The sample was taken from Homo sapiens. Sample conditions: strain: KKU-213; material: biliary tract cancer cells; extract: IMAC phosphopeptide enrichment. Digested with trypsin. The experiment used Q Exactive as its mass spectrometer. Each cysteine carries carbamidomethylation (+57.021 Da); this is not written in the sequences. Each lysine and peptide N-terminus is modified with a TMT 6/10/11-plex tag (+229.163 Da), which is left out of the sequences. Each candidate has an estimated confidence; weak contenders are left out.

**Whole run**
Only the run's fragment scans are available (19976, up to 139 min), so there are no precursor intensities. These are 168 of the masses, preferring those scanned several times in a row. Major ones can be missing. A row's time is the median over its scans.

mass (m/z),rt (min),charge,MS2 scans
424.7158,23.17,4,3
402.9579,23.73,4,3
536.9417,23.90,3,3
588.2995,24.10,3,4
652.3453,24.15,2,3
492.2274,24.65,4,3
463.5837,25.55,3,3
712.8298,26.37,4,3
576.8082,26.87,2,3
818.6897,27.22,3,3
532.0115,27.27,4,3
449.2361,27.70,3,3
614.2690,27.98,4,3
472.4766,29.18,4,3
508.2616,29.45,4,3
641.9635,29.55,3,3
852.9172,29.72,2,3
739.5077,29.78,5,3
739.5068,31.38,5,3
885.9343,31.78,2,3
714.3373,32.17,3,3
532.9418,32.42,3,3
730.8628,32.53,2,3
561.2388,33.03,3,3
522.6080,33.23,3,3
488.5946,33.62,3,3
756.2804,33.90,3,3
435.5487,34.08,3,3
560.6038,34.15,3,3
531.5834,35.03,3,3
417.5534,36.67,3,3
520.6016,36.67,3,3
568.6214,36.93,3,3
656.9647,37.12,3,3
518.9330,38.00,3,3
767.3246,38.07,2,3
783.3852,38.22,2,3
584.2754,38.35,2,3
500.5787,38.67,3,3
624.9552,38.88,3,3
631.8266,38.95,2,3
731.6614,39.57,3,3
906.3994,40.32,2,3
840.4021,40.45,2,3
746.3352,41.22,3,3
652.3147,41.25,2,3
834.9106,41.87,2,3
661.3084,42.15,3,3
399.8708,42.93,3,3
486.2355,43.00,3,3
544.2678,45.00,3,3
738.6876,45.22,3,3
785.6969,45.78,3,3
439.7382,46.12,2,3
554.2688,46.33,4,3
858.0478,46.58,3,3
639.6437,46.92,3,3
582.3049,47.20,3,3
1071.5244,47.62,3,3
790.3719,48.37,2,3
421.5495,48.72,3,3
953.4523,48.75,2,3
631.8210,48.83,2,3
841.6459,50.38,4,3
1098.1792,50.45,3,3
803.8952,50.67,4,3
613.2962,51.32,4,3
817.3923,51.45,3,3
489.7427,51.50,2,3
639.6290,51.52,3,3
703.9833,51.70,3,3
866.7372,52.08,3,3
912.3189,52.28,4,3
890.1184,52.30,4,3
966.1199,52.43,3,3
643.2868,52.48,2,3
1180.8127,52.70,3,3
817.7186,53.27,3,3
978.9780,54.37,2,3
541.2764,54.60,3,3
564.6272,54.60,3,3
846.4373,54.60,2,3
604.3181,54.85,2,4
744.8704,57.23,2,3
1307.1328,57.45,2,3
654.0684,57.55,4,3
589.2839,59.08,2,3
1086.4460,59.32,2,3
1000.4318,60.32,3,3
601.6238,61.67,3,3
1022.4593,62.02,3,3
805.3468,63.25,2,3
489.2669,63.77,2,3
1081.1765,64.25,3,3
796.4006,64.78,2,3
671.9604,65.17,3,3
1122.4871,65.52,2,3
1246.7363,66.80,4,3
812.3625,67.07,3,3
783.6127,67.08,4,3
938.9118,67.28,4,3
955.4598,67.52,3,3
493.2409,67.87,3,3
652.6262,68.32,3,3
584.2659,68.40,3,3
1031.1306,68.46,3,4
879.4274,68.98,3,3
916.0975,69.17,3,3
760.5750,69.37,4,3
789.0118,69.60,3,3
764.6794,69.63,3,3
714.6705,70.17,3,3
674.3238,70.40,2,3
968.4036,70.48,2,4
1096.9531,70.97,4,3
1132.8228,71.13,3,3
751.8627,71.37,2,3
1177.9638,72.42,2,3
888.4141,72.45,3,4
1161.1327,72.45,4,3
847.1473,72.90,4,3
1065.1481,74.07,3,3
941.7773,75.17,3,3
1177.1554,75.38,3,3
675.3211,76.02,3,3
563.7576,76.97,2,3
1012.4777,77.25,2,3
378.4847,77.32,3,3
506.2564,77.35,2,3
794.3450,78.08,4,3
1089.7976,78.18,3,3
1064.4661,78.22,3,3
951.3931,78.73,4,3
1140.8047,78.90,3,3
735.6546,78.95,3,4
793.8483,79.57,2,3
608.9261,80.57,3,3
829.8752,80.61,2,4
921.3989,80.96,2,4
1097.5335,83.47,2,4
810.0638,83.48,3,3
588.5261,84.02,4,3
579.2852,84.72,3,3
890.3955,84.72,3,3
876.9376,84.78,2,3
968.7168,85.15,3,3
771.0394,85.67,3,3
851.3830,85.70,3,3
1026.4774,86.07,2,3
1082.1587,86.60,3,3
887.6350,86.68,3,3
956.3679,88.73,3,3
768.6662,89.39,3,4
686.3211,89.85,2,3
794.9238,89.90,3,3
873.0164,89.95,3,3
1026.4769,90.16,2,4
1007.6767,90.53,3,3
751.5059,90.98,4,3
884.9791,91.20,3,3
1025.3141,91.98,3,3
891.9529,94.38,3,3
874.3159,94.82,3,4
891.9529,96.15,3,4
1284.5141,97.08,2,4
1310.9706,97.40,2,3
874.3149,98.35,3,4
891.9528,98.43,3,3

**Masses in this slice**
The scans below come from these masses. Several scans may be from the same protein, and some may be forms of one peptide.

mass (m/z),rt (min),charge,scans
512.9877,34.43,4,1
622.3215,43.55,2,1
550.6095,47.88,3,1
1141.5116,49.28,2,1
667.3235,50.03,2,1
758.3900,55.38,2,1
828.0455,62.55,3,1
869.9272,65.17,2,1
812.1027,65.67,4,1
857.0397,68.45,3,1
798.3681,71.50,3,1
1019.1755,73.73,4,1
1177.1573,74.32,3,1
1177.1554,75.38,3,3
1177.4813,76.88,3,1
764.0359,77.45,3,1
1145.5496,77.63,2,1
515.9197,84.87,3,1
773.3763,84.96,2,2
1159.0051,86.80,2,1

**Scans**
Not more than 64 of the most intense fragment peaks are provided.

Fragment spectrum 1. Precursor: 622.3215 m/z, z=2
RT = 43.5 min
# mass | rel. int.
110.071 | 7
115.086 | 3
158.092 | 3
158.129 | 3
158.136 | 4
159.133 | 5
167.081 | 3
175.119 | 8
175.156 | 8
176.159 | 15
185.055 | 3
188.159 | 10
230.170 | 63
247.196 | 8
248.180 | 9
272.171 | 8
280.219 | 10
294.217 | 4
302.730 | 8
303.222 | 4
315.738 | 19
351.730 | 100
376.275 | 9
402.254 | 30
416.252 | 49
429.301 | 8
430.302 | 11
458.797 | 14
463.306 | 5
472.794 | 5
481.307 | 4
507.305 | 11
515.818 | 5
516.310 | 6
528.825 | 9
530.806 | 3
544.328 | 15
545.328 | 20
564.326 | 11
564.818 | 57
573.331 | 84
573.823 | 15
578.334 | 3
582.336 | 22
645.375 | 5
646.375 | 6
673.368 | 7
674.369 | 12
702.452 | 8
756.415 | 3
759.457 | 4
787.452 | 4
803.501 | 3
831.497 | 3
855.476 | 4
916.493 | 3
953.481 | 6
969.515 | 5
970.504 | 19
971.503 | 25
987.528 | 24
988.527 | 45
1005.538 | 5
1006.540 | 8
Marked peaks: no assignments
Best candidate: unidentified

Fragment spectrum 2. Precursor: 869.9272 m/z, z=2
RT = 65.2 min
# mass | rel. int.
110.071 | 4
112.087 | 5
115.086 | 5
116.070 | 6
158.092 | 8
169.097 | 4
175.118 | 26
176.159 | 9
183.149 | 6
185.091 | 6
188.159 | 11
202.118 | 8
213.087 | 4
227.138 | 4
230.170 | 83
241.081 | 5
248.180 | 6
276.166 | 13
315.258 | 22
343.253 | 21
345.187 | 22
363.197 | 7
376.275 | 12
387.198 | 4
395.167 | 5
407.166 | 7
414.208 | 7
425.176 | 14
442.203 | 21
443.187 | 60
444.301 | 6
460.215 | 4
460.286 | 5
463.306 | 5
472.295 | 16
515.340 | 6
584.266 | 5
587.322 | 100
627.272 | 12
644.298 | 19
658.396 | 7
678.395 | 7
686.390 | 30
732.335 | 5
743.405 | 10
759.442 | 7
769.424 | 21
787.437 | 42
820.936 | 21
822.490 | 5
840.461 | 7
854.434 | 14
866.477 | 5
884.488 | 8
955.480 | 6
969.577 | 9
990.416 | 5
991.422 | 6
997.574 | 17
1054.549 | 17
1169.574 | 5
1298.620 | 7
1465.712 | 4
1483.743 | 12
Marked peaks:
  112.087 immonium R-NH3
  158.092 y1-NH3+
  175.118 y1+
  185.091 int. PS
  230.170 intact tag
  276.166 y2+
  315.258 a1+
  343.253 b1+
  345.187 y3-H3PO4+
  444.301 a2+
  460.215 y4-H3PO4+
  472.295 b2+
  587.322 b3+
  644.298 y6-H3PO4+
  658.396 a4+
  686.390 b4+
  759.442 a5+
  769.424 b5-H2O+
  787.437 b5+
  820.936 precursor-H3PO4++
  854.434 y8-H3PO4+
  866.477 b6-H2O+
  884.488 b6+
  955.480 y9-H3PO4+
  969.577 a7+
  997.574 b7+
  1054.549 y10-H3PO4+
  1169.574 y11-H3PO4+
  1298.620 y12-H3PO4+
Best candidate: IEDVTPIPSDS(ph)TR
Assignment confidence: more likely than not, 80%
Alternative assignments: IEDVTPIPS(ph)DSTR - less likely, 15%
Positional isomers that this scan does not fully resolve.
Protein: Small ribosomal subunit protein uS11 (RPS14, P62263)

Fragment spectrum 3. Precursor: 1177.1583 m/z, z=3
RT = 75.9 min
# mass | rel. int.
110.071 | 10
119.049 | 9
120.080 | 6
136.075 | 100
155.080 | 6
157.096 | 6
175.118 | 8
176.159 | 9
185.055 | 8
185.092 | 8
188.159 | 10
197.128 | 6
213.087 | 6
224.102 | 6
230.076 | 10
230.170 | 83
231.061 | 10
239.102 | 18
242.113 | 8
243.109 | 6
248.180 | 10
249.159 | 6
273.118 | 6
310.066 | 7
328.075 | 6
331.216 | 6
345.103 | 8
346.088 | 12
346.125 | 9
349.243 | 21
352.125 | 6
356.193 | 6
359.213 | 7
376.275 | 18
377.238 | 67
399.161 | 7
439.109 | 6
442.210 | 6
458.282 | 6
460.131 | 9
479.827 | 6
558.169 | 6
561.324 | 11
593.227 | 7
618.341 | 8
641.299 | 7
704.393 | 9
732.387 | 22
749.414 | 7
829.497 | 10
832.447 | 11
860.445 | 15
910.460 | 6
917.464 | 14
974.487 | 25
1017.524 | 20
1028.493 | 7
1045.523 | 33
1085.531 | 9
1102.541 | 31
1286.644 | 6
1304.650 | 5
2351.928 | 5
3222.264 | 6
Marked peaks:
  120.080 immonium F
  136.075 immonium Y
  155.080 int. GP
  157.096 int. PS-CO
  185.092 int. PS
  224.102 int. PSG-H2O
  230.076 int. DN
  230.170 intact tag
  231.061 int. DD
  239.102 y2+
  242.113 int. PSG
  243.109 int. NQ
  273.118 int. SQG
  345.103 int. DND
  346.088 int. DDD
  346.125 int. TED
  349.243 a1+
  377.238 b1+
  460.131 int. DNDD
  561.324 b3+
  618.341 b4+
  704.393 a5+
  732.387 b5+
  832.447 a6+
  860.445 b6+
  917.464 b7+
  974.487 b8+
  1017.524 a9+
  1028.493 b9-NH3+
  1045.523 b9+
  1102.541 b10+
Best candidate: FPSGNQGGAGPSQGSGGGTGGS(ph)VYTEDNDDDLYG
Assignment confidence: less likely, 25%
Alternative assignments: FPSGNQGGAGPSQGSGGGT(ph)GGSVYTEDNDDDLYG - less likely, 20%; FPSGNQGGAGPSQGSGGGTGGSVYT(ph)EDNDDDLYG - less likely, 15%; FPSGNQGGAGPSQGS(ph)GGGTGGSVYTEDNDDDLYG - less likely, 15%
Positional isomers that this scan does not fully resolve.
Protein: Transitional endoplasmic reticulum ATPase (VCP, P55072), if the peptide is right

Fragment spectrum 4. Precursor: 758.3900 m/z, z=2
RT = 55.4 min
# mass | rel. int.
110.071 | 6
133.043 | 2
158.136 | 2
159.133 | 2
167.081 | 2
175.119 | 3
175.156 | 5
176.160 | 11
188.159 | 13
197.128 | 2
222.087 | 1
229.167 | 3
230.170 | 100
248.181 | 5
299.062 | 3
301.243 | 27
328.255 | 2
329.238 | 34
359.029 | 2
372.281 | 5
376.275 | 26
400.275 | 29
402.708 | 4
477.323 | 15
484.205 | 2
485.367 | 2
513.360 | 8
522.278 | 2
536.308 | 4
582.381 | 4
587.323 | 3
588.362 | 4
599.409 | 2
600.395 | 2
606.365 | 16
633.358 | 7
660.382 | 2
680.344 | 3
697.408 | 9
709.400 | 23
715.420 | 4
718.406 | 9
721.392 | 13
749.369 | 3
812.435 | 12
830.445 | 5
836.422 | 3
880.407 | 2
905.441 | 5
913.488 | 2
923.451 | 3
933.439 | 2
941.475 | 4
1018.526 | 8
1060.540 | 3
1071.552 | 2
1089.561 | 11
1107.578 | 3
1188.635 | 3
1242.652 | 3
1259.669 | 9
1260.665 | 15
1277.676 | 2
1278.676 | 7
Marked peaks:
  230.170 intact tag
  301.243 a1+
  329.238 b1+
  372.281 a2+
  376.275 y1+
  400.275 b2+
  477.323 y2+
  485.367 a3+
  513.360 b3+
  582.381 b4-H3PO4+
  606.365 y3+
  697.408 b5-H3PO4+
  709.400 precursor-H3PO4++
  721.392 y4+
  812.435 b6-H3PO4+
  836.422 y5+
  905.441 y6-H3PO4+
  941.475 b7-H3PO4+
  1018.526 y7-H3PO4+
  1089.561 y8-H3PO4+
Best candidate: VALS(ph)DDETK
Assignment confidence: almost certain, 99%
Protein: DNA polymerase delta subunit 3 (POLD3, Q15054)

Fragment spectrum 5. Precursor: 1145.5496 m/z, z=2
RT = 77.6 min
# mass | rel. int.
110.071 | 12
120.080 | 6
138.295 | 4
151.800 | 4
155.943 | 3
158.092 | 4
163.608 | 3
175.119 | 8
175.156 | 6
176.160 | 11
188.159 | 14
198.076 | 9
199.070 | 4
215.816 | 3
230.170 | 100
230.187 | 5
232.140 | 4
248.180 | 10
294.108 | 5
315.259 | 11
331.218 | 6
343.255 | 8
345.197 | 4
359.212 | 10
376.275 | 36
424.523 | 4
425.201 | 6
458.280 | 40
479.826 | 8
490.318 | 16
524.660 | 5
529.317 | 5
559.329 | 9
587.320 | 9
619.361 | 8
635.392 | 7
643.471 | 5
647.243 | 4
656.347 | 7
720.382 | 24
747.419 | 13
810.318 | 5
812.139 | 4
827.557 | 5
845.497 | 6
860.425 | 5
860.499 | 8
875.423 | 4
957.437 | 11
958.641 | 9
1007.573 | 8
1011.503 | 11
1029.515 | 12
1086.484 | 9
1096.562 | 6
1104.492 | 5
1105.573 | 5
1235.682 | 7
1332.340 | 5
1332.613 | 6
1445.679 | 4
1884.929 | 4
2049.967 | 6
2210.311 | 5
Marked peaks:
  120.080 immonium F
  230.170 intact tag
  315.259 a1+
  343.255 b1+
  376.275 y1+
  458.280 b2+
  490.318 y2+
  559.329 a3+
  587.320 b3+
  619.361 y3+
  656.347 b4-H3PO4+
  747.419 y4+
  860.499 y5+
  957.437 b7-H3PO4+
  1007.573 y6+
  1086.484 b8-H3PO4+
  1096.562 precursor-H3PO4++
  1235.682 y8+
  1332.613 b10-H3PO4+
Best candidate: LDES(ph)GEDEVFLQENK
Assignment confidence: almost certain, 99%
Protein: PH and SEC7 domain-containing protein 3 (PSD3, Q9NYI0)

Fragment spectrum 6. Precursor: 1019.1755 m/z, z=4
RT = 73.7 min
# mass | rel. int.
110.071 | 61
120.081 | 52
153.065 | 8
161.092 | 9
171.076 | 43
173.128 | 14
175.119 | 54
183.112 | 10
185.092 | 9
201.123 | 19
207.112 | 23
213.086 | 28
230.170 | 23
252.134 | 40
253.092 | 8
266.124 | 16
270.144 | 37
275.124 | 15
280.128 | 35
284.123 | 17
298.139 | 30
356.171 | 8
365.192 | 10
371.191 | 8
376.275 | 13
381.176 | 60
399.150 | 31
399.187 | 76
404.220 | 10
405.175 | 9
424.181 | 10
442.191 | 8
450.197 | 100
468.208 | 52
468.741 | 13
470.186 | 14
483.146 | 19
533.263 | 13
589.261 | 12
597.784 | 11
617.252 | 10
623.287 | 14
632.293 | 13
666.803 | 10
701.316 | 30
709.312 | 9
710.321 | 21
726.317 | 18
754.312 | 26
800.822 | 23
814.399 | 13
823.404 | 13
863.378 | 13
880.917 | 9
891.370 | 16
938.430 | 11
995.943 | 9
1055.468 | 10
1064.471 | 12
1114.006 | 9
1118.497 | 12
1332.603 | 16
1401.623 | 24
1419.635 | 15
Marked peaks: no assignments
Best candidate: no confident match

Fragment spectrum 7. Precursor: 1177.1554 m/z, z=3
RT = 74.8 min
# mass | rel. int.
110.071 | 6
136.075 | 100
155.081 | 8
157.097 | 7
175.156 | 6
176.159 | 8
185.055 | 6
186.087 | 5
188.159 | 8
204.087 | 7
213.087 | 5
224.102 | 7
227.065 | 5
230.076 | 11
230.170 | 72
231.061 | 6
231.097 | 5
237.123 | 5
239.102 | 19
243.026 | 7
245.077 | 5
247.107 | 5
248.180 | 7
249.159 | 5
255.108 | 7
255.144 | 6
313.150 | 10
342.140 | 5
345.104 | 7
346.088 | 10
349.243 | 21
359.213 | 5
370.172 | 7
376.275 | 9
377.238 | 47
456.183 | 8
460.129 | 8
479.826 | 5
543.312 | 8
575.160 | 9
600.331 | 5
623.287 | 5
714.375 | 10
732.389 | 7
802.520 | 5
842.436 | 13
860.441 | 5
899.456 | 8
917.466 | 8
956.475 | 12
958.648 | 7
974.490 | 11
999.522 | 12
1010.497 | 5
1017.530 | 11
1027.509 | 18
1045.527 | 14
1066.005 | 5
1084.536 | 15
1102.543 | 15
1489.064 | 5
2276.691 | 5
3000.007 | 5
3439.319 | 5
Marked peaks:
  136.075 immonium Y
  155.081 int. GP
  186.087 int. QG
  227.065 int. ED-H2O
  230.076 int. DN
  230.170 intact tag
  231.061 int. DD
  239.102 y2+
  245.077 int. ED
  313.150 int. PSQ
  345.104 int. DND
  346.088 int. DDD
  349.243 a1+
  370.172 int. GPSQ
  377.238 b1+
  460.129 int. DNDD
  543.312 b3-H2O+
  600.331 b4-H2O+
  714.375 b5-H2O+
  732.389 b5+
  842.436 b6-H2O+
  860.441 b6+
  899.456 b7-H2O+
  917.466 b7+
  956.475 b8-H2O+
  974.490 b8+
  1017.530 a9+
  1027.509 b9-H2O+
  1045.527 b9+
  1084.536 b10-H2O+
  1102.543 b10+
Best candidate: FPSGNQGGAGPSQGSGGGTGGSVYT(ph)EDNDDDLYG
Assignment confidence: less likely, 30%
Alternative assignments: FPSGNQGGAGPSQGSGGGTGGS(ph)VYTEDNDDDLYG - less likely, 10%; FPSGNQGGAGPS(ph)QGSGGGTGGSVYTEDNDDDLYG - less likely, 5%; FPSGNQGGAGPSQGSGGGT(ph)GGSVYTEDNDDDLYG - less likely, 5%
Positional isomers that this scan does not fully resolve.
Protein: Transitional endoplasmic reticulum ATPase (VCP, P55072), if the peptide is right

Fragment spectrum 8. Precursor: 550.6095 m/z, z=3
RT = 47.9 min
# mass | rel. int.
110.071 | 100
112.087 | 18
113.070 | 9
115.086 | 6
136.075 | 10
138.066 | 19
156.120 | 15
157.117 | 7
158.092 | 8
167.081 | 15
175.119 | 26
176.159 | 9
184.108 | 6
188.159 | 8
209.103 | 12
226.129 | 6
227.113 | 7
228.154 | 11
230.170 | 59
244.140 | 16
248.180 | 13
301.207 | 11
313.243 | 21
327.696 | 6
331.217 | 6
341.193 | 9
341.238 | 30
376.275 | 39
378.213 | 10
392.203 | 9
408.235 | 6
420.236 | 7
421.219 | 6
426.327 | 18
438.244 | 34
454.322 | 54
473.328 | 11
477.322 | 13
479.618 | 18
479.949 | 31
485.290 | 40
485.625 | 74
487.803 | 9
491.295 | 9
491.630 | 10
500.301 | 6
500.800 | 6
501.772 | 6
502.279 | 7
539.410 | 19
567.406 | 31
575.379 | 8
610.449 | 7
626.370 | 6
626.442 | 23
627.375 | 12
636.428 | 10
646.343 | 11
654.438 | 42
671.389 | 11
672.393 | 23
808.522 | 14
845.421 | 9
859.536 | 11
Marked peaks: no assignments
Best candidate: unidentified

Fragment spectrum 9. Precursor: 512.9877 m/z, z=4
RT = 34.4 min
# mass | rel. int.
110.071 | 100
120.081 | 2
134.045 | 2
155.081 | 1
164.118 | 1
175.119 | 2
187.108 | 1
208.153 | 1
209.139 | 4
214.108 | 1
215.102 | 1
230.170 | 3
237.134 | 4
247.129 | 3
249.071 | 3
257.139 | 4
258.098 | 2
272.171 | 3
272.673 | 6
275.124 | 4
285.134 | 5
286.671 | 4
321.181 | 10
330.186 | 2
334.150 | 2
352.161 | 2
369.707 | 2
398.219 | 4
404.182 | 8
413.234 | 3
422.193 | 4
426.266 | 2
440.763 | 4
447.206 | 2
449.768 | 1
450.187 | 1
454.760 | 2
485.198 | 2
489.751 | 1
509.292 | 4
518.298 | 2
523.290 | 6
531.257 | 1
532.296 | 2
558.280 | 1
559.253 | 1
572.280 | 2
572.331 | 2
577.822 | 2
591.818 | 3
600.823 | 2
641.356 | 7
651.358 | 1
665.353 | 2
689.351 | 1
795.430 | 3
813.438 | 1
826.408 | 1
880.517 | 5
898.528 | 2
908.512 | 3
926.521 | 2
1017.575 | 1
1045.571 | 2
Marked peaks:
  110.071 immonium H
  120.081 immonium F
  134.045 y1+
  155.081 int. PG
  187.108 int. VD-CO
  209.139 int. HV-CO
  215.102 int. VD
  230.170 intact tag
  237.134 int. HV
  247.129 int. HH-CO
  249.071 y2+
  257.139 int. HF-CO
  275.124 int. HH
  285.134 int. HF
  286.671 b3++
  321.181 b4-H3PO4++
  352.161 int. HVD
  369.707 b5-H3PO4++
  398.219 b6-H3PO4++
  422.193 int. HHF
  426.266 b2-NH3+
  447.206 b6++
  454.760 b7-H3PO4++
  485.198 y4+
  523.290 b8-H3PO4++
  559.253 int. HHFH
  572.280 b8++
  572.331 b3+
  591.818 b9-H3PO4++
  641.356 b4-H3PO4+
  665.353 b10-H3PO4++
  689.351 int. PGLHHF
  795.430 b6-H3PO4+
  908.512 b7-H3PO4+
  1045.571 b8-H3PO4+
Best candidate: RGES(ph)PGLHHFHHVDD
Assignment confidence: almost certain, 99%
Protein: Isoform 5 of Regulation of nuclear pre-mRNA domain-containing protein 2 (RPRD2, Q5VT52-5)

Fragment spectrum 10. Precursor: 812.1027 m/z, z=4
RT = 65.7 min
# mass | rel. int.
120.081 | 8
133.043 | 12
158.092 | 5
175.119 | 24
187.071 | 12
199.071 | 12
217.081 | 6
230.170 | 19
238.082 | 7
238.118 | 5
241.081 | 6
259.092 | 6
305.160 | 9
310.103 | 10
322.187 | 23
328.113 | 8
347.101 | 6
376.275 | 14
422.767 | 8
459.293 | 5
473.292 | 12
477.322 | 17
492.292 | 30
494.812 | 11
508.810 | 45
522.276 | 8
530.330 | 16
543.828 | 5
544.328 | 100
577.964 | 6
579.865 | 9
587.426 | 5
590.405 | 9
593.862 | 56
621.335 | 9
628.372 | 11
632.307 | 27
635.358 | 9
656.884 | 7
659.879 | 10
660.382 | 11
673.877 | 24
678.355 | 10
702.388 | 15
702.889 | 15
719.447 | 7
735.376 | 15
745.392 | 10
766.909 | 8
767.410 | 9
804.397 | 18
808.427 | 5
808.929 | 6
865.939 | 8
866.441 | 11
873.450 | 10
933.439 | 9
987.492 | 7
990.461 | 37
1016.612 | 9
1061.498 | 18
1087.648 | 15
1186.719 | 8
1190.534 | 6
Marked peaks:
  120.081 immonium F
  133.043 immonium C(cam)
  158.092 y1-NH3+
  175.119 y1+
  187.071 int. GE
  230.170 intact tag
  241.081 int. EE-H2O
  259.092 int. EE
  305.160 y2-NH3+
  322.187 y2+
  347.101 int. CGE
  422.767 b3++
  473.292 b4++
  492.292 y4+
  508.810 b5++
  544.328 b6++
  587.426 b1+
  593.862 b7++
  621.335 y5+
  673.877 b8++
  678.355 y6+
  702.388 b9++
  702.889 b9++ 13C
  735.376 y7+
  766.909 b10++
  767.410 b10++ 13C
  804.397 y8-H3PO4+
  808.427 b11-H3PO4++
  808.929 b11-H3PO4++ 13C
  865.939 b12-H3PO4++
  866.441 b12-H3PO4++ 13C
  933.439 y9-H3PO4+
  990.461 y10-H3PO4+
  1016.612 b5+
  1061.498 y11-H3PO4+
  1087.648 b6+
  1186.719 b7+
  1190.534 y12-H3PO4+
Best candidate: KQETAAVCGET(ph)DEEAGES(ph)GGEGIFR
Assignment confidence: highly likely, 90%
Protein: Proline-rich protein 12 (PRR12, Q9ULL5)

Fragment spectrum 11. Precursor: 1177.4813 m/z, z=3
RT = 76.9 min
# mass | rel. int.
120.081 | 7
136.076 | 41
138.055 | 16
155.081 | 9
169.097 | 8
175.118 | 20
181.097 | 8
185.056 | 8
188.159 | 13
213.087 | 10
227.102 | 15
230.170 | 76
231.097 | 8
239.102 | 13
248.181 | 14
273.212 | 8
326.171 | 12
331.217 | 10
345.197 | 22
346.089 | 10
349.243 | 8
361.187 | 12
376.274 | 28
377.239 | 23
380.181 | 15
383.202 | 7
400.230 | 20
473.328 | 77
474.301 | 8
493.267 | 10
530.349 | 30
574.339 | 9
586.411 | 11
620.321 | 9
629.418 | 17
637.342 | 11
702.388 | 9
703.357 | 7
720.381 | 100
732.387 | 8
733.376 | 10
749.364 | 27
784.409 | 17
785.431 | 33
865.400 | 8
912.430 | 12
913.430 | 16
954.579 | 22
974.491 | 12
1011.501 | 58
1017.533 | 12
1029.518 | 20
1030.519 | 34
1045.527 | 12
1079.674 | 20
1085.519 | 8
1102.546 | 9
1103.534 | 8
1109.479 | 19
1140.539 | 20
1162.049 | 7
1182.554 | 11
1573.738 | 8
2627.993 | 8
Marked peaks:
  120.081 immonium F
  136.076 immonium Y
  230.170 intact tag
  239.102 y2+
  349.243 a1+
  377.239 b1+
  732.387 b5+
  974.491 b8+
  1017.533 a9+
  1045.527 b9+
  1085.519 b10-NH3+
  1102.546 b10+
Best candidate: FPSGNQGGAGPSQGSGGGTGGS(ph)VYTEDNDDDLYG picked at isotope +1
Assignment confidence: less likely, 15%
Alternative assignments: FPSGNQGGAGPSQGSGGGT(ph)GGSVYTEDNDDDLYG picked at isotope +1 - less likely, 10%; FPSGNQGGAGPSQGSGGGTGGSVYT(ph)EDNDDDLYG picked at isotope +1 - less likely, 10%; FPSGNQGGAGPSQGSGGGTGGSVY(ph)TEDNDDDLYG picked at isotope +1 - less likely, 10%
Positional isomers that this scan does not fully resolve.
Protein: Transitional endoplasmic reticulum ATPase (VCP, P55072), if the peptide is right

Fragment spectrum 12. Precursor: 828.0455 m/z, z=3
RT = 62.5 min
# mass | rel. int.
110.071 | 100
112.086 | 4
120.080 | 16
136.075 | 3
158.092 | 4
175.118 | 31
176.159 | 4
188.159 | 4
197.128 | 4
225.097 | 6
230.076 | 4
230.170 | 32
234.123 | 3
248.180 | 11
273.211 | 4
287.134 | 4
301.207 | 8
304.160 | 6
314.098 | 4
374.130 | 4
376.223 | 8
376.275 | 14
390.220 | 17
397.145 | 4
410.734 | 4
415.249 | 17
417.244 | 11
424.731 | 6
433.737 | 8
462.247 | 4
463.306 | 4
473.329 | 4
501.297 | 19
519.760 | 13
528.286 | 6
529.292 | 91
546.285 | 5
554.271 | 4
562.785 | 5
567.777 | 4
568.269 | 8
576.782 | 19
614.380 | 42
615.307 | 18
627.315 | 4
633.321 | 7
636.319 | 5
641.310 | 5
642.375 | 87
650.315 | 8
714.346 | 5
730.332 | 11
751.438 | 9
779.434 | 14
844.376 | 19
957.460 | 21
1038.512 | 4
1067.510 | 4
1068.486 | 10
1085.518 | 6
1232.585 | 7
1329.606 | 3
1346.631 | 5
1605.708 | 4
Marked peaks:
  110.071 immonium H
  112.086 immonium R-NH3
  120.080 immonium F
  158.092 y1-NH3+
  175.118 y1+
  225.097 int. HS
  230.076 int. DN
  230.170 intact tag
  273.211 a1+
  287.134 y2-NH3+
  301.207 b1+
  304.160 y2+
  374.130 int. SGDN
  390.220 b5++
  397.145 int. HSGD
  415.249 b2+
  417.244 y3+
  424.731 b6-H2O++
  433.737 b6++
  462.247 b7++
  501.297 a3+
  519.760 b8++
  529.292 b3+
  546.285 y4+
  567.777 b9-H2O++
  568.269 b9-NH3++
  576.782 b9++
  614.380 a4+
  615.307 y5-H3PO4+
  641.310 b10-H2O++
  642.375 b4+
  650.315 b10++
  714.346 b11++
  730.332 y6-H3PO4+
  751.438 a5+
  779.434 b5+
  844.376 y7-H3PO4+
  957.460 y8-H3PO4+
  1038.512 b8+
  1085.518 y9-H3PO4+
  1232.585 y10-H3PO4+
  1346.631 y11-H3PO4+
  1605.708 y14-H3PO4+
Best candidate: ANNLHSGDNFQLNDS(ph)EIER
Assignment confidence: almost certain, 99%
Protein: Oxysterol-binding protein-related protein 8 (OSBPL8, Q9BZF1)

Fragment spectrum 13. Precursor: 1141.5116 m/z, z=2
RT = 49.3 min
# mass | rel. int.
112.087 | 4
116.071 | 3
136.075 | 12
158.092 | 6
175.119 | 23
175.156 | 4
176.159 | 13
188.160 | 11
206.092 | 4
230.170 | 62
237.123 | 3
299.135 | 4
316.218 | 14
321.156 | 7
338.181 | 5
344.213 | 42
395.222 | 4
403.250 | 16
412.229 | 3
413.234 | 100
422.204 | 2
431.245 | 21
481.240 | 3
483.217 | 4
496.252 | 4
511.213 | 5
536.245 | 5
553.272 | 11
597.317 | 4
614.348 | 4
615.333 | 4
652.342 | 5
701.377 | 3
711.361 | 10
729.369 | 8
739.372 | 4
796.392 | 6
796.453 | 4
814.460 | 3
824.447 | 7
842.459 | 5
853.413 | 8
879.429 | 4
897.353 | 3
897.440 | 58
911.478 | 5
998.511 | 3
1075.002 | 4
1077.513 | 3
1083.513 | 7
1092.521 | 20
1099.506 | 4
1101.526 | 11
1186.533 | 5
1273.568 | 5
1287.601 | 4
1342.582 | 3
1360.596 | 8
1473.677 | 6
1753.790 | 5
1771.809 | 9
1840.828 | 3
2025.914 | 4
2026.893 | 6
Marked peaks:
  112.087 immonium R-NH3
  136.075 immonium Y
  158.092 y1-NH3+
  175.119 y1+
  230.170 intact tag
  299.135 int. PSN
  316.218 a1+
  321.156 y2-NH3+
  338.181 y2+
  344.213 b1+
  413.234 b2-H3PO4+
  422.204 y3-NH3+
  483.217 a2+
  496.252 y4+
  511.213 b2+
  536.245 y5-NH3+
  553.272 y5+
  597.317 b4-H3PO4+
  652.342 y6+
  711.361 b5-H3PO4+
  739.372 y7+
  796.392 y8+
  824.447 b6-H3PO4+
  879.429 y9-H2O+
  897.440 y9+
  911.478 b7-H3PO4+
  998.511 b8-H3PO4+
  1092.521 precursor-H3PO4++
  1099.506 y11+
  1186.533 y12+
  1273.568 y13+
  1287.601 b11-H3PO4+
  1342.582 y14-H2O+
  1360.596 y14+
  1473.677 y15+
  1753.790 y18-H2O+
  1771.809 y18+
  1840.828 y19-H3PO4+
Best candidate: NS(ph)PSNLSSSSDTGSVGGTYR
Assignment confidence: highly likely, 85%
Alternative assignments: NSPSNLS(ph)SSSDTGSVGGTYR - less likely, 5%; NSPS(ph)NLSSSSDTGSVGGTYR - less likely, 5%
Positional isomers that this scan does not fully resolve.
Protein: Signal-induced proliferation-associated 1-like protein 1 (SIPA1L1, O43166)

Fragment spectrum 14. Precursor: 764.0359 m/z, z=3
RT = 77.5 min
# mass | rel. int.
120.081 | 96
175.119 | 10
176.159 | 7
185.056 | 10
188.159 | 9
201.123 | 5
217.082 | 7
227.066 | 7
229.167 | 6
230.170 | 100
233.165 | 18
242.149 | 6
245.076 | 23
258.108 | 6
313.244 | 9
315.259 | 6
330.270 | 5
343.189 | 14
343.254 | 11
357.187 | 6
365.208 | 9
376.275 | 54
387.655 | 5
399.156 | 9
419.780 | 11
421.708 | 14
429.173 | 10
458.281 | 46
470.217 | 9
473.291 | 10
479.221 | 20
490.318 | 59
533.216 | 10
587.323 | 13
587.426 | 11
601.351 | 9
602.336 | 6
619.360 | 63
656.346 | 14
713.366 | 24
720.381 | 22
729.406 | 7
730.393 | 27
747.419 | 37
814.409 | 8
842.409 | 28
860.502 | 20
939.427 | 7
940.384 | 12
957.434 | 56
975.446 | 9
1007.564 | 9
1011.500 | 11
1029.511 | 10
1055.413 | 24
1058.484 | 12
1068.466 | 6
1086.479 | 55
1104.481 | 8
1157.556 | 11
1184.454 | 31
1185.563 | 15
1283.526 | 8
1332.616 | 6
The same neutral mass as scan 5, in a different charge state and at about the same time. Shared peaks include scan 5's b2+, b3+, y1+, y2+, y3+, y4+, y5+ and y6+.
Marked peaks:
  120.081 immonium F
  217.082 int. DE-CO
  227.066 int. DE-H2O
  230.170 intact tag
  242.149 int. LQ
  245.076 int. DE
  258.108 int. QE
  315.259 a1+
  343.254 b1+
  365.208 y4-H2O++
  376.275 y1+
  458.281 b2+
  473.291 y2-NH3+
  490.318 y2+
  587.323 b3+
  601.351 y3-H2O+
  602.336 y3-NH3+
  619.360 y3+
  656.346 b4-H3PO4+
  713.366 b5-H3PO4+
  729.406 y4-H2O+
  730.393 y4-NH3+
  747.419 y4+
  842.409 b6-H3PO4+
  860.502 y5+
  940.384 b6+
  957.434 b7-H3PO4+
  1007.564 y6+
  1055.413 b7+
  1086.479 b8-H3PO4+
  1184.454 b8+
  1283.526 b9+
  1332.616 b10-H3PO4+
Best candidate: LDES(ph)GEDEVFLQENK
Assignment confidence: almost certain, 99%
Protein: PH and SEC7 domain-containing protein 3 (PSD3, Q9NYI0)

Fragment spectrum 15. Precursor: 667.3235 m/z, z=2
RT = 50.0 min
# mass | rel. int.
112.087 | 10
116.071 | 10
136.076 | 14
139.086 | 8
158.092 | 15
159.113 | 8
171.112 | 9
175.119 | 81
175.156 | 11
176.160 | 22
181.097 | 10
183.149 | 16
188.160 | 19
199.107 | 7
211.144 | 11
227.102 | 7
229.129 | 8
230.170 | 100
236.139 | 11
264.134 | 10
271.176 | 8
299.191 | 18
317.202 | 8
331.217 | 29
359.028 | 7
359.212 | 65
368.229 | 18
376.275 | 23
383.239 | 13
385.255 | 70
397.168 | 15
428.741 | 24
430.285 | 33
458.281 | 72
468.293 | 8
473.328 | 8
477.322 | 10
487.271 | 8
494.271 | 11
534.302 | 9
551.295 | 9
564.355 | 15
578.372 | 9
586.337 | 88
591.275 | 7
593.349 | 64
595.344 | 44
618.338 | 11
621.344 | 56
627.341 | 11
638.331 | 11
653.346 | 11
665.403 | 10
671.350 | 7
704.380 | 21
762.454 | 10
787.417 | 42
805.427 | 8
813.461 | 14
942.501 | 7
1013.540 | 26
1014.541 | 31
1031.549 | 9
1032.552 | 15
Marked peaks:
  112.087 immonium R-NH3
  136.076 immonium Y
  158.092 y1-NH3+
  175.119 y1+
  230.170 intact tag
  271.176 y2-NH3+
  331.217 a1+
  359.212 b1+
  368.229 y3-NH3+
  385.255 y3+
  430.285 a2+
  458.281 b2+
  468.293 y4-H3PO4+
  593.349 a3+
  618.338 precursor-H3PO4++
  621.344 b3+
  704.380 b4-CH4SO+
Best candidate: EVYM(ox)T(ph)PLR
Assignment confidence: almost certain, 99%
Protein: Condensin complex subunit 3 (NCAPG, Q9BPX3)

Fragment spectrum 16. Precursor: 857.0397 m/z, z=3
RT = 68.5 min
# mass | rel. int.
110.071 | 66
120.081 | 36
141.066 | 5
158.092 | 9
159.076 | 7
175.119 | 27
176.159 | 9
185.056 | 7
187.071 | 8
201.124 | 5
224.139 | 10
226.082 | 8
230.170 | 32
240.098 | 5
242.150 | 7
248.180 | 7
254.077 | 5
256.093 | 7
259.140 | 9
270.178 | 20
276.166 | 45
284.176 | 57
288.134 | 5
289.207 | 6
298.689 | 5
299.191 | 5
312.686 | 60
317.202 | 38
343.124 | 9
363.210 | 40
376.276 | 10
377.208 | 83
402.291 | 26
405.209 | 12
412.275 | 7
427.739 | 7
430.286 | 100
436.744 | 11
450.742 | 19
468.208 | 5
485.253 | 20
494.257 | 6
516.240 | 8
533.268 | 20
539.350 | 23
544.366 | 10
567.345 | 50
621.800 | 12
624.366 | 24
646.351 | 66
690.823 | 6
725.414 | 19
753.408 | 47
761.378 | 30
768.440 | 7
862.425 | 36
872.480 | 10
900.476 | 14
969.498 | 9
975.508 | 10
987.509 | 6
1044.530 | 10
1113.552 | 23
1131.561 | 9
Marked peaks:
  110.071 immonium H
  120.081 immonium F
  141.066 int. SA-H2O
  158.092 y1-NH3+
  159.076 int. SA
  175.119 y1+
  187.071 int. GE
  230.170 intact tag
  242.150 int. IQ
  259.140 y2-NH3+
  276.166 y2+
  284.176 b3++
  289.207 a1+
  312.686 b4++
  317.202 b1+
  377.208 b5++
  402.291 a2+
  405.209 y3+
  412.275 b2-H2O+
  430.286 b2+
  450.742 b6++
  485.253 b7-H2O++
  494.257 b7++
  516.240 y4-NH3+
  533.268 y4+
  539.350 a3+
  567.345 b3+
  621.800 b10-H3PO4++
  624.366 b4+
  646.351 y5+
  725.414 a5+
  753.408 b5+
  761.378 y6+
  862.425 y7+
  872.480 a6+
  900.476 b6+
  969.498 b7-H2O+
  975.508 y8+
  987.509 b7+
  1044.530 y9-H3PO4+
  1131.561 y10-H3PO4+
Best candidate: SLHGEFSAS(ph)DSS(ph)LTDIQETR
Assignment confidence: about even, 60%
Alternative assignments: SLHGEFSAS(ph)DS(ph)SLTDIQETR - less likely, 15%; SLHGEFS(ph)ASDSS(ph)LTDIQETR - less likely, 15%
Positional isomers that this scan does not fully resolve.
Protein: Signal-induced proliferation-associated 1-like protein 1 (SIPA1L1, O43166)

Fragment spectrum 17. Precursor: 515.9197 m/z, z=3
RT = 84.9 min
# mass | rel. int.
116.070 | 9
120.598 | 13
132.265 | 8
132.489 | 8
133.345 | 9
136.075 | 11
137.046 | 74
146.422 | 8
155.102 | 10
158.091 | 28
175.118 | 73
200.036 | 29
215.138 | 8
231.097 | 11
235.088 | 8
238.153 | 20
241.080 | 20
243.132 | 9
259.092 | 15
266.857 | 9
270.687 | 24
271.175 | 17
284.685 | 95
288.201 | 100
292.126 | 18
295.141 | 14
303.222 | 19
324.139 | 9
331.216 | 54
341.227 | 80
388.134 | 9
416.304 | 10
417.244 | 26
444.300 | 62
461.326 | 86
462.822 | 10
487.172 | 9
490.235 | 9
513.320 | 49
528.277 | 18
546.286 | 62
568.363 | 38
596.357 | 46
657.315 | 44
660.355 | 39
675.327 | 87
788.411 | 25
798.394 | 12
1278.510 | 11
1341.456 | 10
Marked peaks:
  158.091 y1-NH3+
  175.118 y1+
  215.138 int. IE-CO
  231.097 int. EE-CO
  241.080 int. EE-H2O
  243.132 int. IE
  259.092 int. EE
  271.175 y2-NH3+
  288.201 y2+
  303.222 a1+
  331.216 b1+
  388.134 int. EEE
  416.304 a2+
  417.244 y3+
  444.300 b2+
  513.320 b3-H3PO4+
  528.277 y4-H2O+
  546.286 y4+
  657.315 y5-H2O+
  660.355 b4-H3PO4+
  675.327 y5+
  788.411 y6+
Best candidate: TLS(ph)M(ox)IEEEIR
Assignment confidence: almost certain, 99%
Protein: PALM2-AKAP2 fusion protein (PALM2AKAP2, Q9Y2D5)

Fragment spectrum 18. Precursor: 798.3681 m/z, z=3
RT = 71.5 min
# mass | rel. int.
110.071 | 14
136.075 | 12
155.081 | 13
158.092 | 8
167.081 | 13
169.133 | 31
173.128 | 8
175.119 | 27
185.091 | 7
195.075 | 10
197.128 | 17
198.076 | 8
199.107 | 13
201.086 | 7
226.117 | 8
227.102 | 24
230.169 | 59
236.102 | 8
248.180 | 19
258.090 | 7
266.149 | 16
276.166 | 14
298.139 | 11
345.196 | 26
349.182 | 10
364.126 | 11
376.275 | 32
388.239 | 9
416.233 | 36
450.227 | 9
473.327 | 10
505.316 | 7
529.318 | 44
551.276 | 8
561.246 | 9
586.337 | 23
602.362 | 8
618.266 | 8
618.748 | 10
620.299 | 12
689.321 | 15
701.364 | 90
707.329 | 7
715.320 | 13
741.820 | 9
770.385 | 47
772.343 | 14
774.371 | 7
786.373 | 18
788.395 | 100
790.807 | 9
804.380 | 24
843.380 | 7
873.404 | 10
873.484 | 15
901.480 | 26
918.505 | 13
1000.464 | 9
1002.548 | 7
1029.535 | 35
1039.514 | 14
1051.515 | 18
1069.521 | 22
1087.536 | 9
Marked peaks:
  158.092 y1-NH3+
  167.081 int. PS-H2O
  169.133 int. VP-CO
  175.119 y1+
  185.091 int. PS
  197.128 int. VP
  230.169 intact tag
  345.196 b1+
  349.182 y3+
  364.126 int. PVS(ph)
  388.239 a2+
  416.233 b2+
  450.227 y4+
  529.318 b3+
  551.276 y5+
  586.337 b4+
  620.299 y6-H3PO4+
  701.364 b5+
  707.329 y7-H3PO4+
  770.385 b6-H2O+
  788.395 b6+
  804.380 y8-H3PO4+
  873.484 a7+
  901.480 b7+
  1029.535 b8+
Best candidate: DALGDSLQVPVS(ph)PSS(ph)TTSSR
Assignment confidence: more likely than not, 75%
Alternative assignments: DALGDSLQVPVS(ph)PS(ph)STTSSR - less likely, 20%
Positional isomers that this scan does not fully resolve.
Protein: PALM2-AKAP2 fusion protein (PALM2AKAP2, Q9Y2D5)

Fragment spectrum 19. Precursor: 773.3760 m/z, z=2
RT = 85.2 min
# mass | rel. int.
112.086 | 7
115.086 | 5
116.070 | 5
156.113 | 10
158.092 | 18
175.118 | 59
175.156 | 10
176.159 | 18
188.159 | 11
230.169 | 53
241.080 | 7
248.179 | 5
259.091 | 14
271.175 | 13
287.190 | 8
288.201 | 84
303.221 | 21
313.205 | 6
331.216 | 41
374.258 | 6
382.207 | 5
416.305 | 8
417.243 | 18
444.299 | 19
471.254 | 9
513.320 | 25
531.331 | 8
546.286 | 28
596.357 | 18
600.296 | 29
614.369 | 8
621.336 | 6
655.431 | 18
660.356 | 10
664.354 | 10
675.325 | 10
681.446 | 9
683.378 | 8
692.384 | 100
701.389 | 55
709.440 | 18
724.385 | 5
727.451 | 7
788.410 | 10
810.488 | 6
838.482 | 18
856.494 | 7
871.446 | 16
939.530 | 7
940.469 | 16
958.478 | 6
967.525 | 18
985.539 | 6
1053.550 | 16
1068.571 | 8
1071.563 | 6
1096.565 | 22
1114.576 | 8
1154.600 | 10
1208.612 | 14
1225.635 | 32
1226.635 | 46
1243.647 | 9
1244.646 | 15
Same neutral mass as scan 17, in a different charge state and at about the same time. Recurring here: scan 17's b1+, b2+, y1+, y2+, y3+, y4+, y5+ and y6+.
Marked peaks:
  112.086 immonium R-NH3
  158.092 y1-NH3+
  175.118 y1+
  230.169 intact tag
  271.175 y2-NH3+
  288.201 y2+
  303.221 a1+
  331.216 b1+
  416.305 a2+
  417.243 y3+
  444.299 b2+
  513.320 b3-H3PO4+
  546.286 y4+
  660.356 b4-H3PO4+
  675.325 y5+
  724.385 precursor-H3PO4++
  788.410 y6+
  871.446 y7-CH4SO+
Best candidate: TLS(ph)M(ox)IEEEIR
Assignment confidence: almost certain, 99%
Protein: PALM2-AKAP2 fusion protein (PALM2AKAP2, Q9Y2D5)

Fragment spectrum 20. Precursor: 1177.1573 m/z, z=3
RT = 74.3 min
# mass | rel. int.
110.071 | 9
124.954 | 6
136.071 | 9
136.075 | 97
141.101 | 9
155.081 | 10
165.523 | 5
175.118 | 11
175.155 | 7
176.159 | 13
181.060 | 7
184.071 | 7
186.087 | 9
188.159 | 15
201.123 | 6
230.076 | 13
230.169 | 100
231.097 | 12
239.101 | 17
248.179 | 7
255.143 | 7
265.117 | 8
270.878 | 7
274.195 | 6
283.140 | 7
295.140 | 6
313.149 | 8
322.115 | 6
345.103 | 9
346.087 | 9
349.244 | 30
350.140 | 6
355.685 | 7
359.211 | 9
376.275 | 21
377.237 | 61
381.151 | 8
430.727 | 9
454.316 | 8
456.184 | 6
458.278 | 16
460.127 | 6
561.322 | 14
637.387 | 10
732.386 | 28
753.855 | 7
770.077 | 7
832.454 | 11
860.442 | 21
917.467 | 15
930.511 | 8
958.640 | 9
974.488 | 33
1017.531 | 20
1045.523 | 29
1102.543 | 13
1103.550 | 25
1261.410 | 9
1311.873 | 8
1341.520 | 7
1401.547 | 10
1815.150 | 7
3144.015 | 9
Marked peaks:
  136.075 immonium Y
  186.087 int. GGA
  230.169 intact tag
  239.101 y2+
  283.140 int. GAGP
  295.140 int. PSQ-H2O
  313.149 int. PSQ
  345.103 int. DND
  346.087 int. DDD
  349.244 a1+
  377.237 b1+
  460.127 int. DNDD
  561.322 b3+
  732.386 b5+
  832.454 a6+
  860.442 b6+
  917.467 b7+
  974.488 b8+
  1017.531 a9+
  1045.523 b9+
  1102.543 b10+
Best candidate: FPSGNQGGAGPSQGSGGGTGGS(ph)VYTEDNDDDLYG
Assignment confidence: less likely, 20%
Alternative assignments: FPSGNQGGAGPS(ph)QGSGGGTGGSVYTEDNDDDLYG - less likely, 20%; FPSGNQGGAGPSQGS(ph)GGGTGGSVYTEDNDDDLYG - less likely, 15%; FPSGNQGGAGPSQGSGGGT(ph)GGSVYTEDNDDDLYG - less likely, 15%
Positional isomers that this scan does not fully resolve.
Protein: Transitional endoplasmic reticulum ATPase (VCP, P55072), if the peptide is right

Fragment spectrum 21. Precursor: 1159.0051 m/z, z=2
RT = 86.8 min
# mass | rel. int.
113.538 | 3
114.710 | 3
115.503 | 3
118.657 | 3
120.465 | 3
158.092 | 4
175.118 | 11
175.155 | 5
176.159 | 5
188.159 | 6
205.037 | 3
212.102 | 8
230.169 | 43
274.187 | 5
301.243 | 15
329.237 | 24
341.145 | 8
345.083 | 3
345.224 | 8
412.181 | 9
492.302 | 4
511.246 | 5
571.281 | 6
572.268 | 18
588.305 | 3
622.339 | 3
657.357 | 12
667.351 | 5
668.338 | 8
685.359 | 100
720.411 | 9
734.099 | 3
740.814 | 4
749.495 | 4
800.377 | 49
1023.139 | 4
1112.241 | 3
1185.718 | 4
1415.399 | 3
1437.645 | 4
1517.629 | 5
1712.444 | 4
Marked peaks:
  158.092 y1-NH3+
  175.118 y1+
  212.102 int. PN
  230.169 intact tag
  274.187 y2+
  301.243 a1+
  329.237 b1+
  341.145 int. PNE
  345.224 y3+
  412.181 int. PNEA
  492.302 b2+
  511.246 int. PNEAV
  571.281 y5-NH3+
  588.305 y5+
  667.351 y6-H2O+
  668.338 y6-NH3+
  685.359 y6+
  720.411 b4+
  1517.629 b9+
Best candidate: VYIDPFT(ph)Y(ph)EDPNEAVR
Assignment confidence: about even, 45%
Alternative assignments: VY(ph)IDPFT(ph)YEDPNEAVR - less likely, 35%; VY(ph)IDPFTY(ph)EDPNEAVR - less likely, 20%
Positional isomers that this scan does not fully resolve.
Protein: Ephrin type-B receptor 3 (EPHB3, P54753) (or a close relative)

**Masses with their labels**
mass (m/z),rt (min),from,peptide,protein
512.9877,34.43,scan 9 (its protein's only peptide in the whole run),RGES(ph)PGLHHFHHVDD,RPRD2 (rests on one peptide)
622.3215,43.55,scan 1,unknown,-
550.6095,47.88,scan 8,unknown,-
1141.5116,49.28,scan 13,NS(ph)PSNLSSSSDTGSVGGTYR (site uncertain),SIPA1L1
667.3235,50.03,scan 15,EVYM(ox)T(ph)PLR,NCAPG
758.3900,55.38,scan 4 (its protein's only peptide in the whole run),VALS(ph)DDETK,POLD3 (rests on one peptide)
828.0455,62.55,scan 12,ANNLHSGDNFQLNDS(ph)EIER,OSBPL8
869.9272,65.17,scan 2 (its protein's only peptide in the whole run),IEDVTPIPSDS(ph)TR (site uncertain),RPS14 (rests on one peptide)
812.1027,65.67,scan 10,KQETAAVCGET(ph)DEEAGES(ph)GGEGIFR,PRR12
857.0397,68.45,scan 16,SLHGEFSAS(ph)DSS(ph)LTDIQETR (site uncertain),SIPA1L1
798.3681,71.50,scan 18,DALGDSLQVPVS(ph)PSS(ph)TTSSR (site uncertain),PALM2AKAP2
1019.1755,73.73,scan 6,unknown,-
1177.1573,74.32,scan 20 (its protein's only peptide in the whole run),FPSGNQGGAGPSQGSGGGTGGS(ph)VYTEDNDDDLYG (only a guess),"VCP, if the peptide is right (rests on one peptide)"
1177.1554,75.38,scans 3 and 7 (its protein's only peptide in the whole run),FPSGNQGGAGPSQGSGGGTGGSVYT(ph)EDNDDDLYG (only a guess),"VCP, if the peptide is right (rests on one peptide)"
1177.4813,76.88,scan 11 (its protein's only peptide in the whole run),FPSGNQGGAGPSQGSGGGTGGS(ph)VYTEDNDDDLYG picked at isotope +1 (only a guess),"VCP, if the peptide is right (rests on one peptide)"
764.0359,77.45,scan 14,LDES(ph)GEDEVFLQENK,PSD3
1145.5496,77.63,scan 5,LDES(ph)GEDEVFLQENK,PSD3
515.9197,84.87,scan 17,TLS(ph)M(ox)IEEEIR,PALM2AKAP2
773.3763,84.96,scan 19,TLS(ph)M(ox)IEEEIR,PALM2AKAP2
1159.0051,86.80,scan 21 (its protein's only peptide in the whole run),VYIDPFT(ph)Y(ph)EDPNEAVR (site uncertain),EPHB3 (or a close relative) (rests on one peptide)

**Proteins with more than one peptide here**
- Scans 13 and 16: 2 peptides of Signal-induced proliferation-associated 1-like protein 1 (SIPA1L1, O43166). These scans cover residues 1148-1167 and 1639-1658 of its 1804 residues.
- Scans 17, 18 and 19: 2 peptides of PALM2-AKAP2 fusion protein (PALM2AKAP2, Q9Y2D5). These scans cover residues 372-391 and 949-958 of its 1103 residues.